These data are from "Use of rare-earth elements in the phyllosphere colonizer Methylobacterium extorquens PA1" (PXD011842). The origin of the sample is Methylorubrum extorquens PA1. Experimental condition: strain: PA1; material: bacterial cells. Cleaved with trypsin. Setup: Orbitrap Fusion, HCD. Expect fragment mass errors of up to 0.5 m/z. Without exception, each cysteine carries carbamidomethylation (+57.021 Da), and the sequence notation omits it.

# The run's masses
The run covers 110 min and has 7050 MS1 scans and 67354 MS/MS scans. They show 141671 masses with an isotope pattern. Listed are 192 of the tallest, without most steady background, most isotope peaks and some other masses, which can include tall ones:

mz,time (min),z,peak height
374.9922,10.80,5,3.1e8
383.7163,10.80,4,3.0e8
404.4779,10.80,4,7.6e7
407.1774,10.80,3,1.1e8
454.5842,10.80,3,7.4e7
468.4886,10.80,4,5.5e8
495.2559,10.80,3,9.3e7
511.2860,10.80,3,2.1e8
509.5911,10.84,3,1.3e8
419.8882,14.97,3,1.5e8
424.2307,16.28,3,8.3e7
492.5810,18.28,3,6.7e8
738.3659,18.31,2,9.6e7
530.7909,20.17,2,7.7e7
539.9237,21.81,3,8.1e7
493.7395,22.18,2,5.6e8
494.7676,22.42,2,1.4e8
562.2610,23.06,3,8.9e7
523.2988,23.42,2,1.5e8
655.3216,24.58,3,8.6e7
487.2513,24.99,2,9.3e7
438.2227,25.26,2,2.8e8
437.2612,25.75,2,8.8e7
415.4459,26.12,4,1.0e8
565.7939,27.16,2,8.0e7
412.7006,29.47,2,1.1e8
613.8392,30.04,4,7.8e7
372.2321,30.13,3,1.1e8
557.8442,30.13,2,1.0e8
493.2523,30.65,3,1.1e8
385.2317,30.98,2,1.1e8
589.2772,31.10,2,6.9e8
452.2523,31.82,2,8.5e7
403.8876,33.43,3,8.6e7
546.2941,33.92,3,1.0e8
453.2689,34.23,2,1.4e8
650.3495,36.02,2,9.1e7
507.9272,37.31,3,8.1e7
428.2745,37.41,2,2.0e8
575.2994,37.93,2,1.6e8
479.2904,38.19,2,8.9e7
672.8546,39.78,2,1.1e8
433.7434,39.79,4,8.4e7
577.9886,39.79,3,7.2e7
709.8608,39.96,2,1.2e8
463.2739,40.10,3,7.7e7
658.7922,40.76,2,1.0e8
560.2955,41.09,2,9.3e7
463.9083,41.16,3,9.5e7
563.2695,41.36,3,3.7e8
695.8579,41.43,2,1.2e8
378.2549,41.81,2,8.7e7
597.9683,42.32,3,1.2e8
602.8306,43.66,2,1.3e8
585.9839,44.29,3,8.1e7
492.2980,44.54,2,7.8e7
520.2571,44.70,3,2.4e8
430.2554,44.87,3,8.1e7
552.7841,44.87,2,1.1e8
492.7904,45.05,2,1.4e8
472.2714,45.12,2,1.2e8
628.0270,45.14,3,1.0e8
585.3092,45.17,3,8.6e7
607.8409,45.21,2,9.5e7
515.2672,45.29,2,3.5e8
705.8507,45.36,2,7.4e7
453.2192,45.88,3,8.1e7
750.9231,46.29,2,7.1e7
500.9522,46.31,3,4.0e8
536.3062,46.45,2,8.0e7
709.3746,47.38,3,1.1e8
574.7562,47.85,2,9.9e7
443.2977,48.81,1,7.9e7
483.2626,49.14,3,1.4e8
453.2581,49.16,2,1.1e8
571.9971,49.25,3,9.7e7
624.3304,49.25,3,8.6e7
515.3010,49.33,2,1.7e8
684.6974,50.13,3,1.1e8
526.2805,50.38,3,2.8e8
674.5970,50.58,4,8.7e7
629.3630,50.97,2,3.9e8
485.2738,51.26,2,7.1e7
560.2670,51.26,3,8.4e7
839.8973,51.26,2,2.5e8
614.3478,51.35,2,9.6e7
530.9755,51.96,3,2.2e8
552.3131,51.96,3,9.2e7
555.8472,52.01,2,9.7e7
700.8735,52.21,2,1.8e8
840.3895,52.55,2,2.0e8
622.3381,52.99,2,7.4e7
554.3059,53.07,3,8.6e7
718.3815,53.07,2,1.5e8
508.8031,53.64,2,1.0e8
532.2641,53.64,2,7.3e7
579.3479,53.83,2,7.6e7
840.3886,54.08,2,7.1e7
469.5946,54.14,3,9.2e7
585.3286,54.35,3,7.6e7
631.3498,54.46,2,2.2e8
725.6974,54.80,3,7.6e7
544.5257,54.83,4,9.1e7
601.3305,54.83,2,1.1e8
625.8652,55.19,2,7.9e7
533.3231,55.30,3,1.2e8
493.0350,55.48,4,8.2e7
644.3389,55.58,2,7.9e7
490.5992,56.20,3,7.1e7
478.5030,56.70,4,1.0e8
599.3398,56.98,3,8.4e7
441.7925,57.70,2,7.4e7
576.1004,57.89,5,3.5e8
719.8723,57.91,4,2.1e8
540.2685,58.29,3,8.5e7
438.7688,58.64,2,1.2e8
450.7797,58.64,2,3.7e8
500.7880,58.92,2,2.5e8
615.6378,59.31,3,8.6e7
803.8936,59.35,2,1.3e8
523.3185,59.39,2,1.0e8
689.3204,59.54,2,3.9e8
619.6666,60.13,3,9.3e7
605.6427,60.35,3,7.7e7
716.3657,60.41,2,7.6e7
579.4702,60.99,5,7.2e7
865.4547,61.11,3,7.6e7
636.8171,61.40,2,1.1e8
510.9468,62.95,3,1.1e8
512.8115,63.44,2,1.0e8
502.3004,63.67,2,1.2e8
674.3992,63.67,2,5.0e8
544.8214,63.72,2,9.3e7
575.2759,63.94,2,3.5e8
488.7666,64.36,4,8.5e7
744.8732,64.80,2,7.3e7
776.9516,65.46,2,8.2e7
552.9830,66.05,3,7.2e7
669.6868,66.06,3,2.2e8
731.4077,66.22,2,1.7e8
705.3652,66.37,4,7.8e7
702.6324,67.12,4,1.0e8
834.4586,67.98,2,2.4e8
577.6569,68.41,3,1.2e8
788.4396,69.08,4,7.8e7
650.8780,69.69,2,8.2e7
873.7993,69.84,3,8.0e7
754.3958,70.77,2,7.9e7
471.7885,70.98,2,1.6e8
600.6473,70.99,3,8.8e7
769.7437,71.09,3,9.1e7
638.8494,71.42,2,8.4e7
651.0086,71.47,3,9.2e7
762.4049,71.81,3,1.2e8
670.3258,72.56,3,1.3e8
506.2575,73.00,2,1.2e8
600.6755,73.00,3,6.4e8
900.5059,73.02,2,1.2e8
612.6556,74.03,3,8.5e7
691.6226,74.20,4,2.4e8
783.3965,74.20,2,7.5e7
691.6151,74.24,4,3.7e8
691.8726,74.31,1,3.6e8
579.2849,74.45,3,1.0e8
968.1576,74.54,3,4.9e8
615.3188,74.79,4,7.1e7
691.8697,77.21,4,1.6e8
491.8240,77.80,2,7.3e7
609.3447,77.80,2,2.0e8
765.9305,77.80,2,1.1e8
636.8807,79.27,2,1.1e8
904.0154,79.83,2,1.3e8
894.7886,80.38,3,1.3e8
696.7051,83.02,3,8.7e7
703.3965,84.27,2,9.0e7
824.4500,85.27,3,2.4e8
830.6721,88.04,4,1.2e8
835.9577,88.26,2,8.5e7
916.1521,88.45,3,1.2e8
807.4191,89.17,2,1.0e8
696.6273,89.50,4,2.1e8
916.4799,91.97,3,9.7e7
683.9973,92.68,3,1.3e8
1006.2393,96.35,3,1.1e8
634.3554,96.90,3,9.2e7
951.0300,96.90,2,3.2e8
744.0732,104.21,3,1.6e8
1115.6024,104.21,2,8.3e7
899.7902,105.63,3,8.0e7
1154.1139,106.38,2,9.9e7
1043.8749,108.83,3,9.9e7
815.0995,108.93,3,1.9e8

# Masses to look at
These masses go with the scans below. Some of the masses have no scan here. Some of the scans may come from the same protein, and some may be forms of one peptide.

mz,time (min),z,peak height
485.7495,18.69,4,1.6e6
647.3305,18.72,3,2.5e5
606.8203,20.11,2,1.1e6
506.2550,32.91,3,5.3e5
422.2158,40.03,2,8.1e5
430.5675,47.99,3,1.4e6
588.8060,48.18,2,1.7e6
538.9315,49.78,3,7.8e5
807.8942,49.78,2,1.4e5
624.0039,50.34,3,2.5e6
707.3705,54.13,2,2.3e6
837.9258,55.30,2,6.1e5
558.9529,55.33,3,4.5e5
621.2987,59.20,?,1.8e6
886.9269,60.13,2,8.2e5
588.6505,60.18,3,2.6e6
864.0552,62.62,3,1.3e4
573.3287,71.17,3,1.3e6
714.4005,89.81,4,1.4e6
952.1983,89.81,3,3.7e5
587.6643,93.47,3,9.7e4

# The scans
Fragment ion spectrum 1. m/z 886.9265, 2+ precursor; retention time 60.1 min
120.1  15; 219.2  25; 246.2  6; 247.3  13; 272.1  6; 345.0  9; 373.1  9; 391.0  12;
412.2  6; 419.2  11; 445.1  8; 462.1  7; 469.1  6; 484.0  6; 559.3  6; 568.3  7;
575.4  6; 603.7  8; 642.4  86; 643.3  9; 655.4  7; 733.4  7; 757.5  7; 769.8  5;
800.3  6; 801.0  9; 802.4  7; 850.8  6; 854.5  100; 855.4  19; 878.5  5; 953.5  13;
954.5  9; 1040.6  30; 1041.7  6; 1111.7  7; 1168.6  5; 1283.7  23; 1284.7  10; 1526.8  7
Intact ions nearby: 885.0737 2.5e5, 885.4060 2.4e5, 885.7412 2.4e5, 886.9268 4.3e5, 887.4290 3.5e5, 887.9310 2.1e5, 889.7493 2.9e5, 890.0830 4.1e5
Identified fragments: y2 +AR = 246.2, y6 = 642.4, y7 +D = 757.5, y8 +P = 854.5, y9 +V = 953.5, y10 +S = 1040.6, y11 +A = 1111.7, y12 +G = 1168.6, y13 +N[+0.9840] = 1283.7, y16 +GDA = 1526.8, b2 +FV = 247.3, b4 +GD = 419.2, b8 = 733.4, b9-18 = 802.4, a2 = 219.2, a5 = 462.1, y6 iso1 = 643.3, y8 iso1 = 855.4, y9 iso1 = 954.5, y10 iso1 = 1041.7, y13 iso1 = 1284.7
ID: FVGDAN[+0.9840]GASVPDPEAVAR
P(correct): 0.98

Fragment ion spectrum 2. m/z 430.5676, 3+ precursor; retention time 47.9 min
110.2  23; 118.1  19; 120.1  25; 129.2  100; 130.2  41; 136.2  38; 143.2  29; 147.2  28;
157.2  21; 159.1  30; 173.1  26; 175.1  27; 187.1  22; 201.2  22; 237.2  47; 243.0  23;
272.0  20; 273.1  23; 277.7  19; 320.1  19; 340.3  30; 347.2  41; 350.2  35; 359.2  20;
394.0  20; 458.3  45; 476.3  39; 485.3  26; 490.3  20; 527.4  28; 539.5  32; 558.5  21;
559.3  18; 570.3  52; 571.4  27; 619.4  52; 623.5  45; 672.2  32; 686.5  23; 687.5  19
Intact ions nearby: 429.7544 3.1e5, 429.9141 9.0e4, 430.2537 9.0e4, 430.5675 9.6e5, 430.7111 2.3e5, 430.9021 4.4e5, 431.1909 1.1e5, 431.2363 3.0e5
Identified fragments: y1 +K = 147.2, y3 +SL = 347.2, y4 +E = 476.3, y5 +F = 623.5, y9(2+) = 539.5, b3 +LVH = 350.2, b5 +YG = 570.3, y1-18 = 129.2, a4 = 485.3, imm(H) = 110.2, imm(F) = 120.1, imm(Y) = 136.2
ID: LVHYGPFESLK
P(correct): 0.99

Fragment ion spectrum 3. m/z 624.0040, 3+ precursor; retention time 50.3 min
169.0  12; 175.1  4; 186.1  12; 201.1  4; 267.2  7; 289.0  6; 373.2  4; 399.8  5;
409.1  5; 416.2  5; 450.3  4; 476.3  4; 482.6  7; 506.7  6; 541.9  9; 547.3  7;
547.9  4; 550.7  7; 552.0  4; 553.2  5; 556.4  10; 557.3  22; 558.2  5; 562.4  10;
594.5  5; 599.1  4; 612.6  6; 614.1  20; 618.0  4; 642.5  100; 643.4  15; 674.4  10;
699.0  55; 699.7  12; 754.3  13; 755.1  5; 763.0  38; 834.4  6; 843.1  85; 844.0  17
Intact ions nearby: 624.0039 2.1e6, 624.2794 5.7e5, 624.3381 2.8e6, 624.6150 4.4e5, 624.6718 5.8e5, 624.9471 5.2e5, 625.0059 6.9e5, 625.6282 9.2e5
Identified fragments: y1 +R = 175.1, y4 +AAV = 416.2, y7(2+) +RPE = 399.8, y8(2+) +T = 450.3, y9(2+) +L = 506.7, y10(2+) +T = 557.3, y11(2+) +L = 614.1, y13(2+) +LG = 699.0, y14(2+) +Q = 763.0, y15(2+) +C = 843.1, y15(3+) = 562.4, b2 +GQ = 186.1, b2-17 = 169.0, y6 or y12(2+) = 642.5
ID: GQCQLGLTLTRPEAAVR
P(correct): 0.99

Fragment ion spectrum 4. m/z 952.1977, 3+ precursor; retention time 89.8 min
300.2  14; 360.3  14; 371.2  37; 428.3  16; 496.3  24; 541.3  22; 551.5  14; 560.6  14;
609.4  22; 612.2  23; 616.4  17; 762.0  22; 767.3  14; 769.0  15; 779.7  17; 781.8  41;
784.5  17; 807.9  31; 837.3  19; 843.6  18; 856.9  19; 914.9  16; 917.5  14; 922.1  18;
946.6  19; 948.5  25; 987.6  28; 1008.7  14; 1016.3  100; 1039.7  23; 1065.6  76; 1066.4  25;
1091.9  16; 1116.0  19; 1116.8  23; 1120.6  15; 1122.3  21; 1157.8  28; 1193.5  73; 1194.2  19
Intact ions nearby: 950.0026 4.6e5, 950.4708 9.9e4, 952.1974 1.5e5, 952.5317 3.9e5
Identified fragments: y17(3+) = 616.4, y19(2+) +AG = 987.6, y20(2+) +G = 1016.3, y21(2+) +V = 1065.6, y22(2+) +L = 1122.3, y23(2+) +A = 1157.8, y24(2+) +A = 1193.5, b3 +LAD = 300.2, b4 +A = 371.2, b6 +VA = 541.3, b7 +A = 612.2, parent-18(3+) = 946.6
ID: LADAVAALVGAGGLDPDRLHQEAVLIAAK
P(correct): 0.90

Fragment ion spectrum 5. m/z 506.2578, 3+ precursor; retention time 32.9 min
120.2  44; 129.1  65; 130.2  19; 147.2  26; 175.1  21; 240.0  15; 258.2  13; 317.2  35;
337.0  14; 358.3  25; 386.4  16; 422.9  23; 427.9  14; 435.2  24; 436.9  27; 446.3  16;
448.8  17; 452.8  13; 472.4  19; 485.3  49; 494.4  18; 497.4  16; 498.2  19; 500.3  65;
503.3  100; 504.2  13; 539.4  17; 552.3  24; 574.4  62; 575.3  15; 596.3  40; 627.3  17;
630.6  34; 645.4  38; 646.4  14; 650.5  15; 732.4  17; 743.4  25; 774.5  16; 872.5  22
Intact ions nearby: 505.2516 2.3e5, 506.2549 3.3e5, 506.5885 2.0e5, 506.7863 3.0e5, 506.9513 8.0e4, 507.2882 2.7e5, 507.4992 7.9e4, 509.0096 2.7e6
Identified fragments: y1 +R = 175.1, y3 +AA = 317.2, y4 +E = 446.3, y5 +G = 503.3, y6 +A = 574.4, y7 +A = 645.4, y8 +E = 774.5, b5 = 539.4, b6 +G = 596.3, b7 +F = 743.4, b8 +E = 872.5, b8(2+) = 436.9, b9(2+) +A = 472.4, y5-18 = 485.3, b8-18(2+) = 427.9, b13-18(2+) or y7-18 = 627.3, parent-18(3+) = 500.3, imm(F) = 120.2, y5 iso1 = 504.2, y6 iso1 = 575.3, y7 iso1 = 646.4
ID: VRAPN[+0.9840]GFEAAGEAAR
P(correct): 0.90

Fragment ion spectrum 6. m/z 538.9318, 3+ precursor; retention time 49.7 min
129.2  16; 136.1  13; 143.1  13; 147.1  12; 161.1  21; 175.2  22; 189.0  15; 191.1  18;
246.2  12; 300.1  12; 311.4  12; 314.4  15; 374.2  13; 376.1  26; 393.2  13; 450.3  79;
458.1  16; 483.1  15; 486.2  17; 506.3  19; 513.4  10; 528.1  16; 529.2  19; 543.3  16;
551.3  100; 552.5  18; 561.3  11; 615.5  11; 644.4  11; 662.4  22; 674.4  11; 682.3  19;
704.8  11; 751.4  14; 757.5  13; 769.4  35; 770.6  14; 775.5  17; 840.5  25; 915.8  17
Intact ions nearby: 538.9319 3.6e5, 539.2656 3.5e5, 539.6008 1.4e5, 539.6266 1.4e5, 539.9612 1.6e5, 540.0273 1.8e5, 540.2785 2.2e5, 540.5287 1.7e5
Identified fragments: y1 +R = 175.2, y2 +A = 246.2, y3 +F = 393.2, y4 +G = 450.3, y5 +T = 551.3, y6 +M = 682.3, y7 +S = 769.4, y8 +A = 840.5, y10(2+) +TI = 528.1, y14(2+) = 757.5, b5 = 561.3, b6 +T = 662.4, b7 +I = 775.5, y7-18 = 751.4, b3-18 = 300.1, b5-18 = 543.3, b6-18 = 644.4, a2 = 161.1, y5 iso1 = 552.5, y7 iso1 = 770.6
ID: TSEDKTIASMTGFAR
P(correct): 0.99

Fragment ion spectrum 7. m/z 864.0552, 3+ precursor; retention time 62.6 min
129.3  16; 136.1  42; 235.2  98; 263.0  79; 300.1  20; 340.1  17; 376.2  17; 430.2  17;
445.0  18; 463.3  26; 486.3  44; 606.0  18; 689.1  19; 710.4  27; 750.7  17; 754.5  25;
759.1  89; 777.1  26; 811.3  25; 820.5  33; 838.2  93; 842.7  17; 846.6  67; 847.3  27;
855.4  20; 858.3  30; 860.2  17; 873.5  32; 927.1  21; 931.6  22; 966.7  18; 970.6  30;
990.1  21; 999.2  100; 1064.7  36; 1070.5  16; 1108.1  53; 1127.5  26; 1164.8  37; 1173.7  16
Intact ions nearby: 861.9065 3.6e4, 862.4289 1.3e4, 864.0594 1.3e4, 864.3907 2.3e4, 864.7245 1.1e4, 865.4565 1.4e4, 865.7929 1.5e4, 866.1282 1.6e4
Identified fragments: y6 = 710.4, y7 +Y = 873.5, y9 +YH = 1173.7, y13(2+) = 754.5, y14(2+) +N = 811.3, y15(2+) +A = 847.3, y16(2+) +C = 927.1, y17(2+) +S = 970.6, y18(2+) +G = 999.2, y19(2+) +M = 1064.7, y20(2+) +S = 1108.1, y21(2+) +I = 1164.8, y21(3+) = 777.1, b2 +YV = 263.0, b3 +I = 376.2, b4 +S = 463.3, y7-18 = 855.4, y18-18(2+) = 990.1, a2 = 235.2, parent-18(3+) = 858.3, imm(Y) = 136.1
ID: YVISMGSCANGGGYYHYSYSVVR
P(correct): 0.99

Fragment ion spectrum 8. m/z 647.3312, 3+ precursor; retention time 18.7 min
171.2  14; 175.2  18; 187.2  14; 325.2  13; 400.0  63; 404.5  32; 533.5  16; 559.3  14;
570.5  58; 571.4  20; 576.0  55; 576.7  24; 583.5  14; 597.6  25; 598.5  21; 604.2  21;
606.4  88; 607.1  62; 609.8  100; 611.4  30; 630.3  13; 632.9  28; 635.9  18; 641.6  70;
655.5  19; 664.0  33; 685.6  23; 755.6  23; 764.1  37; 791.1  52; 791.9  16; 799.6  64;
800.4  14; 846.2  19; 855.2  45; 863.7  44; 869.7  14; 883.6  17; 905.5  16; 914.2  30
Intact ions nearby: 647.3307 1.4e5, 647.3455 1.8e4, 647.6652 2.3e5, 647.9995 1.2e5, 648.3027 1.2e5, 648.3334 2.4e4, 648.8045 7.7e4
Identified fragments: y1 +R = 175.2, y10(2+) = 606.4, y11(2+) +D = 664.0, y13(2+) +AE = 764.1, y14(2+) +A = 799.6, y14(3+) = 533.5, y15(2+) +Q = 863.7, y15(3+) = 576.0, y16(2+) +T = 914.2, y16(3+) = 609.8, b12(2+) = 685.6, b3-18 = 325.2, a2 = 187.2, y7 or b16(2+) = 883.6, parent-18(3+) = 641.6
ID: LTQAAEDCPARRPEAVR
P(correct): 0.99

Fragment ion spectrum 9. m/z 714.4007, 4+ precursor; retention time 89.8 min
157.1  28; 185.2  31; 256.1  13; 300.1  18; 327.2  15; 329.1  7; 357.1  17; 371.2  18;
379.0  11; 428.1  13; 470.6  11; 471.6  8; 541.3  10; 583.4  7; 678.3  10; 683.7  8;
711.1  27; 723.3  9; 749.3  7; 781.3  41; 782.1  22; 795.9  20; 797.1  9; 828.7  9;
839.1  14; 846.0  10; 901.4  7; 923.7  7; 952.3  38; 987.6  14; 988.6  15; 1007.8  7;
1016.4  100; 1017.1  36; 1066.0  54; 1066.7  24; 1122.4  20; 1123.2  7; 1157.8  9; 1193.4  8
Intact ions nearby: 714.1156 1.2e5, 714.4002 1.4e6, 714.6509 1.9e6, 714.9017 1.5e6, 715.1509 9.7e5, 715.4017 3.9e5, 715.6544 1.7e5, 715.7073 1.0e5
The same neutral mass as scan 4, at another charge and at about the same time. Shared peaks include that scan's b4, b6, y19(2+), y20(2+), y21(2+), y22(2+), y23(2+) and y24(2+).
Identified fragments: y14(2+) = 781.3, y17(2+) +GLD = 923.7, y18(2+) +G = 952.3, y19(2+) +A = 987.6, y20(2+) +G = 1016.4, y21(2+) +V = 1066.0, y21(3+) = 711.1, y22(2+) +L = 1122.4, y23(2+) +A = 1157.8, y24(2+) +A = 1193.4, y24(3+) = 795.9, b2 +LA = 185.2, b3 +D = 300.1, b4 +A = 371.2, b6 +VA = 541.3, b13 = 1066.7, a2 = 157.1
ID: LADAVAALVGAGGLDPDRLHQEAVLIAAK
P(correct): 0.99

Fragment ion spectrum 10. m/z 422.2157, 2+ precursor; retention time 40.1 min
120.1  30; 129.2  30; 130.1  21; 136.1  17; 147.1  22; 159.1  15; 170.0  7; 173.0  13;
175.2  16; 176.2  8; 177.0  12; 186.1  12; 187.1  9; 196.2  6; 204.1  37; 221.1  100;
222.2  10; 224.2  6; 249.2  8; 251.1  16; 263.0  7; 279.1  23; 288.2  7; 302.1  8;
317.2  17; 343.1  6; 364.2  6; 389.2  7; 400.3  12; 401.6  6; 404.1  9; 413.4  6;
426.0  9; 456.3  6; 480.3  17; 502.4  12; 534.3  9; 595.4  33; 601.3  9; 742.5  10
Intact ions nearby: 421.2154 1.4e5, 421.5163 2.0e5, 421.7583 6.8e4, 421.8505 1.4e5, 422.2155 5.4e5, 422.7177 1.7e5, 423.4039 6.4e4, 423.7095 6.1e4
Identified fragments: y1 +K = 147.1, y2 +G = 204.1, y3 +I = 317.2, y4 +Y = 480.3, y5 +D = 595.4, y6 +F = 742.5, b2 +TF = 249.2, b3 +D = 364.2, y1-18 = 129.2, y2-18 = 186.1, a2 = 221.1, parent-18(2+) = 413.4, imm(F) = 120.1, imm(Y) = 136.1
ID: TFDYIGK
P(correct): 0.99

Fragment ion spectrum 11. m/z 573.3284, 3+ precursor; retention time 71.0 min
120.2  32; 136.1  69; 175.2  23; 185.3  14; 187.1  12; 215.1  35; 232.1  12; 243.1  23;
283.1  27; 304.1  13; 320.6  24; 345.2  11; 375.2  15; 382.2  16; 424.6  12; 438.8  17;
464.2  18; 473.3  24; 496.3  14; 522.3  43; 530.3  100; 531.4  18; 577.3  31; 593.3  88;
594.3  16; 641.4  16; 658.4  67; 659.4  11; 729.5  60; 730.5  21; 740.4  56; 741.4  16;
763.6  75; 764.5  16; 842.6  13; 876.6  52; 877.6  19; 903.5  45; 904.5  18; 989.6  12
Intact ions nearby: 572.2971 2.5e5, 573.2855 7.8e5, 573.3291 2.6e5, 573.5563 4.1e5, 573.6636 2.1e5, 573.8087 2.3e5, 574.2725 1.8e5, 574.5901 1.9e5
Identified fragments: y1 +R = 175.2, y2 +G = 232.1, y3 +I = 345.2, y5 +GA = 473.3, y6 +G = 530.3, y7 +Q = 658.4, y8 +A = 729.5, y9 +L = 842.6, b6 = 577.3, b8(2+) +GE = 382.2, b9 +L = 876.6, b9(2+) = 438.8, b10 +L = 989.6, y2-17 = 215.1, y7-17 = 641.4, b3-18 = 304.1, b8 or b17-18(2+) = 763.6, y6 iso1 = 531.4, y7 iso1 = 659.4, y8 iso1 = 730.5, b9 iso1 = 877.6
ID: AHLAAIGELLAQGGAIGR
P(correct): 0.99

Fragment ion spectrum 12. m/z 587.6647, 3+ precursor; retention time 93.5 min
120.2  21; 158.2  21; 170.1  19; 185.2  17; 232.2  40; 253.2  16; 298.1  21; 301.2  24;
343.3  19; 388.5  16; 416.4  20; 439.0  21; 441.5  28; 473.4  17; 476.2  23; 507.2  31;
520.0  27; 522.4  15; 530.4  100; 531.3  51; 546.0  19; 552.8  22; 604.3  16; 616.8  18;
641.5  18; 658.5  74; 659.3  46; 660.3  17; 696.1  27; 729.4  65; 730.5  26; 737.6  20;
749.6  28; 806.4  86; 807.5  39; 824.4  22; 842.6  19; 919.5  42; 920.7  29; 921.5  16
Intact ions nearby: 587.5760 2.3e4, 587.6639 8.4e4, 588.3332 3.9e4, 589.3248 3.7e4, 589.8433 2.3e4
Against scan 11, the neutral mass is about 43.01 Da heavier. The peaks in common include scan 11's y2, y5, y6, y7, y8 and y9. Moved by the same mass: that scan's b9 to 919.5.
Identified fragments: y2 +GR = 232.2, y4 +AI = 416.4, y5 +G = 473.4, y6 +G = 530.4, y7 +Q = 658.5, y8 +A = 729.4, y9 +L = 842.6, y17(2+) = 824.4, b5 = 507.2, b8 +IGE = 806.4, b9 +L = 919.5, b12(2+) +LAQ = 616.8, y1-17 = 158.2, y8 iso1 = 730.5, b8 iso1 = 807.5
ID: [+43.0058]-AHLAAIGELLAQGGAIGR
P(correct): 0.70

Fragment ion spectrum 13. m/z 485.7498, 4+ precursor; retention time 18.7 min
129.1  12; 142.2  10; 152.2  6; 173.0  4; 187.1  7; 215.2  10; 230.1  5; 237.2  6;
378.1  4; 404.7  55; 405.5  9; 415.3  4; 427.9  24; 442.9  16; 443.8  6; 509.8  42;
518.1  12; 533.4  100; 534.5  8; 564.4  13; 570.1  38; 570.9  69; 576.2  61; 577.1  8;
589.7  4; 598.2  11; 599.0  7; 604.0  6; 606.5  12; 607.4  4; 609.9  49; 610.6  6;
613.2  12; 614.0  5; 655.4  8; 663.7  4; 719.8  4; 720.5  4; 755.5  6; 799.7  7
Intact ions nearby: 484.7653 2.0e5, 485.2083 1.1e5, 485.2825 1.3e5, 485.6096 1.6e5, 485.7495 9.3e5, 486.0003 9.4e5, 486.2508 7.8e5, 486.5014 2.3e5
Same neutral mass as scan 8, in a different charge state and at about the same time. Recurring here: that scan's y10(2+), y14(2+), y14(3+), y15(3+) and y16(3+).
Identified fragments: y10(2+) = 606.5, y10(3+) = 404.7, y13(3+) +AED = 509.8, y14(2+) +A = 799.7, y14(3+) = 533.4, y15(3+) +Q = 576.2, y16(3+) +T = 609.9, b2 +LT = 215.2, a2 = 187.1, b11-18(2+) or y10-17(2+) = 598.2
ID: LTQAAEDCPARRPEAVR
P(correct): 0.90

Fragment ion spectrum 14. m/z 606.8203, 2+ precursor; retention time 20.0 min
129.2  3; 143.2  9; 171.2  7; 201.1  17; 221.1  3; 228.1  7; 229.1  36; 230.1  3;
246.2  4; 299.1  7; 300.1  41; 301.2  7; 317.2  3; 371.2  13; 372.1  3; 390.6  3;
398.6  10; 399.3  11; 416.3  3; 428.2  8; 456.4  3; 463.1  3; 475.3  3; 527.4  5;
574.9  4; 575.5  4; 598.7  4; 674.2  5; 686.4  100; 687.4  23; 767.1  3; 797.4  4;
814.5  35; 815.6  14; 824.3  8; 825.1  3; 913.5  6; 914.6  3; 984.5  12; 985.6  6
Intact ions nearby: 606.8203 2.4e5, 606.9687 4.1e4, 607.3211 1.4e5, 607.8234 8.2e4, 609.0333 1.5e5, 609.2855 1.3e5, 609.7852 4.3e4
Identified fragments: y2 +AR = 246.2, y3 +A = 317.2, y5 +SA = 475.3, y7 +PN = 686.4, y8 +Q = 814.5, y9 +V = 913.5, y10 +A = 984.5, b2 +VE = 229.1, b3 +A = 300.1, b4 +V = 399.3, b5 +Q = 527.4, y2-18 = 228.1, y3-18 = 299.1, a2 = 201.1, y4-17 or a4 = 371.2, y7 iso1 = 687.4, y8 iso1 = 815.6, y9 iso1 = 914.6, y10 iso1 = 985.6
ID: VEAVQPNSAAAR
P(correct): 0.99

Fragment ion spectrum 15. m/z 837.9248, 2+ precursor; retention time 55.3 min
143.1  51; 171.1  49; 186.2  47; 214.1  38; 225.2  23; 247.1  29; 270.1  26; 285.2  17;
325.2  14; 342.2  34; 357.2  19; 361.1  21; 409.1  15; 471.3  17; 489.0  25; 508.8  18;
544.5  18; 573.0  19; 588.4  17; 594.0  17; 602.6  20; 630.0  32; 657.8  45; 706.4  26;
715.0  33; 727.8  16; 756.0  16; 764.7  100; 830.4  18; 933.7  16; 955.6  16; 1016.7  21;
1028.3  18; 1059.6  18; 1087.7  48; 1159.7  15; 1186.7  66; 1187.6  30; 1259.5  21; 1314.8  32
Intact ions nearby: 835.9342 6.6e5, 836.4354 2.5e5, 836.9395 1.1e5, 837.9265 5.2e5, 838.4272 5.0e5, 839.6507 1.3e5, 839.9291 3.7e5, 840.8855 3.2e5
Identified fragments: y2 +VE = 247.1, y3 +N = 361.1, y4 +Q = 489.0, y5 +V = 588.4, b2 +AV = 171.1, b3 +V = 270.1, b7 = 830.4, b9 +EQ = 1087.7, b9(2+) = 544.5, b10 +V = 1186.7, b10(2+) = 594.0, b11 +Q = 1314.8, b11(2+) = 657.8, b12(2+) +N = 715.0, b13(2+) +V = 764.7, y10-17 = 1259.5, y10-18(2+) = 630.0, a2 = 143.1, y4-18 or b8-18(2+) = 471.3, b10 iso1 = 1187.6
ID: AVVEQFREQVQNVE
P(correct): 0.99

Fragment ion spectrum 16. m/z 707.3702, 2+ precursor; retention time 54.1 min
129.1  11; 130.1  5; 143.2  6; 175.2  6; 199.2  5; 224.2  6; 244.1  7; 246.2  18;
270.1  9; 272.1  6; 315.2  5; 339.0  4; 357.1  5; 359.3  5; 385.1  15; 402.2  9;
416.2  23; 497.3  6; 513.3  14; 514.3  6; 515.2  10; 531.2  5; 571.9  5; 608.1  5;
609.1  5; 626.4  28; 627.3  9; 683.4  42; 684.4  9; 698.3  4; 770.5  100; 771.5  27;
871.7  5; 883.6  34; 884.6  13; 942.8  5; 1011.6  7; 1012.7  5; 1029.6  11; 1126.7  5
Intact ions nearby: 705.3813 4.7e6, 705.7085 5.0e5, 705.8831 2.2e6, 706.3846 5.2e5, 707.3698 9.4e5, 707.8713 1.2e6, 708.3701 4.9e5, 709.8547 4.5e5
Identified fragments: y1 +R = 175.2, y2 +A = 246.2, y3 +I = 359.3, y4 +G = 416.2, y7 +GPI = 683.4, y8 +S = 770.5, y9 +L = 883.6, y10 +Q = 1011.6, y11 +D = 1126.7, b5 = 531.2, b2-18 = 199.2, b3-18 = 270.1, b4-18 = 385.1, b5-18 = 513.3, y6 or b6-18 = 626.4, parent-18(2+) = 698.3, y7 iso1 = 684.4, y8 iso1 = 771.5, y9 iso1 = 884.6, y10 iso1 = 1012.7
ID: ESADQLSGPIGIAR
P(correct): 0.99

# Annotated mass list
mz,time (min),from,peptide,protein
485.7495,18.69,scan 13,LTQAAEDCPARRPEAVR,YicC family protein (A0AAX3WPE8)
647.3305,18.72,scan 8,LTQAAEDCPARRPEAVR,YicC family protein (A0AAX3WPE8)
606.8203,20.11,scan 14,VEAVQPNSAAAR,rseP
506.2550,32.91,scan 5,VRAPN[+0.9840]GFEAAGEAAR,YicC family protein (A0AAX3WPE8)
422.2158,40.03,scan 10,TFDYIGK,rseP
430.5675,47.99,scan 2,LVHYGPFESLK,rseP
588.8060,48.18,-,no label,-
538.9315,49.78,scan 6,TSEDKTIASMTGFAR,a variant or close relative of YicC family protein (A0AAX3WPE8)
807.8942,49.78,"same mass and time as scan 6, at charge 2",TSEDKTIASMTGFAR,a variant or close relative of YicC family protein (A0AAX3WPE8)
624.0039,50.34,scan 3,GQCQLGLTLTRPEAAVR,YicC family protein (A0AAX3WPE8)
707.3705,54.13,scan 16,ESADQLSGPIGIAR,rseP
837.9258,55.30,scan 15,AVVEQFREQVQNVE,YicC family protein (A0AAX3WPE8)
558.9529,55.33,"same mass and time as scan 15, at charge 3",AVVEQFREQVQNVE,YicC family protein (A0AAX3WPE8)
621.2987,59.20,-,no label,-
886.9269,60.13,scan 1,FVGDAN[+0.9840]GASVPDPEAVAR,rseP
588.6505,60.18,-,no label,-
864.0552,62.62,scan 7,YVISMGSCANGGGYYHYSYSVVR,nuoB
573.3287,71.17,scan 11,AHLAAIGELLAQGGAIGR,YicC family protein (A0AAX3WPE8)
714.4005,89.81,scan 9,LADAVAALVGAGGLDPDRLHQEAVLIAAK,YicC family protein (A0AAX3WPE8)
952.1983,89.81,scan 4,LADAVAALVGAGGLDPDRLHQEAVLIAAK,YicC family protein (A0AAX3WPE8)
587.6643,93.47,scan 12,[+43.0058]-AHLAAIGELLAQGGAIGR (uncertain),"YicC family protein (A0AAX3WPE8), if the peptide is right"

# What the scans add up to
- Scans 1, 2, 10, 14 and 16: 5 peptides of Zinc metalloprotease (rseP, A0A1P8QV53, Methylorubrum extorquens). These scans cover residues 82-99, 152-163, 244-254, 267-273 and 279-292 of its 386 residues.
- Scans 3, 4, 5, 6, 8, 9, 11, 13 and 15: 7 peptides of YicC family protein (KEC54_11470, A0AAX3WPE8, Methylorubrum extorquens) or of its close relatives. Scan 12 may belong here too.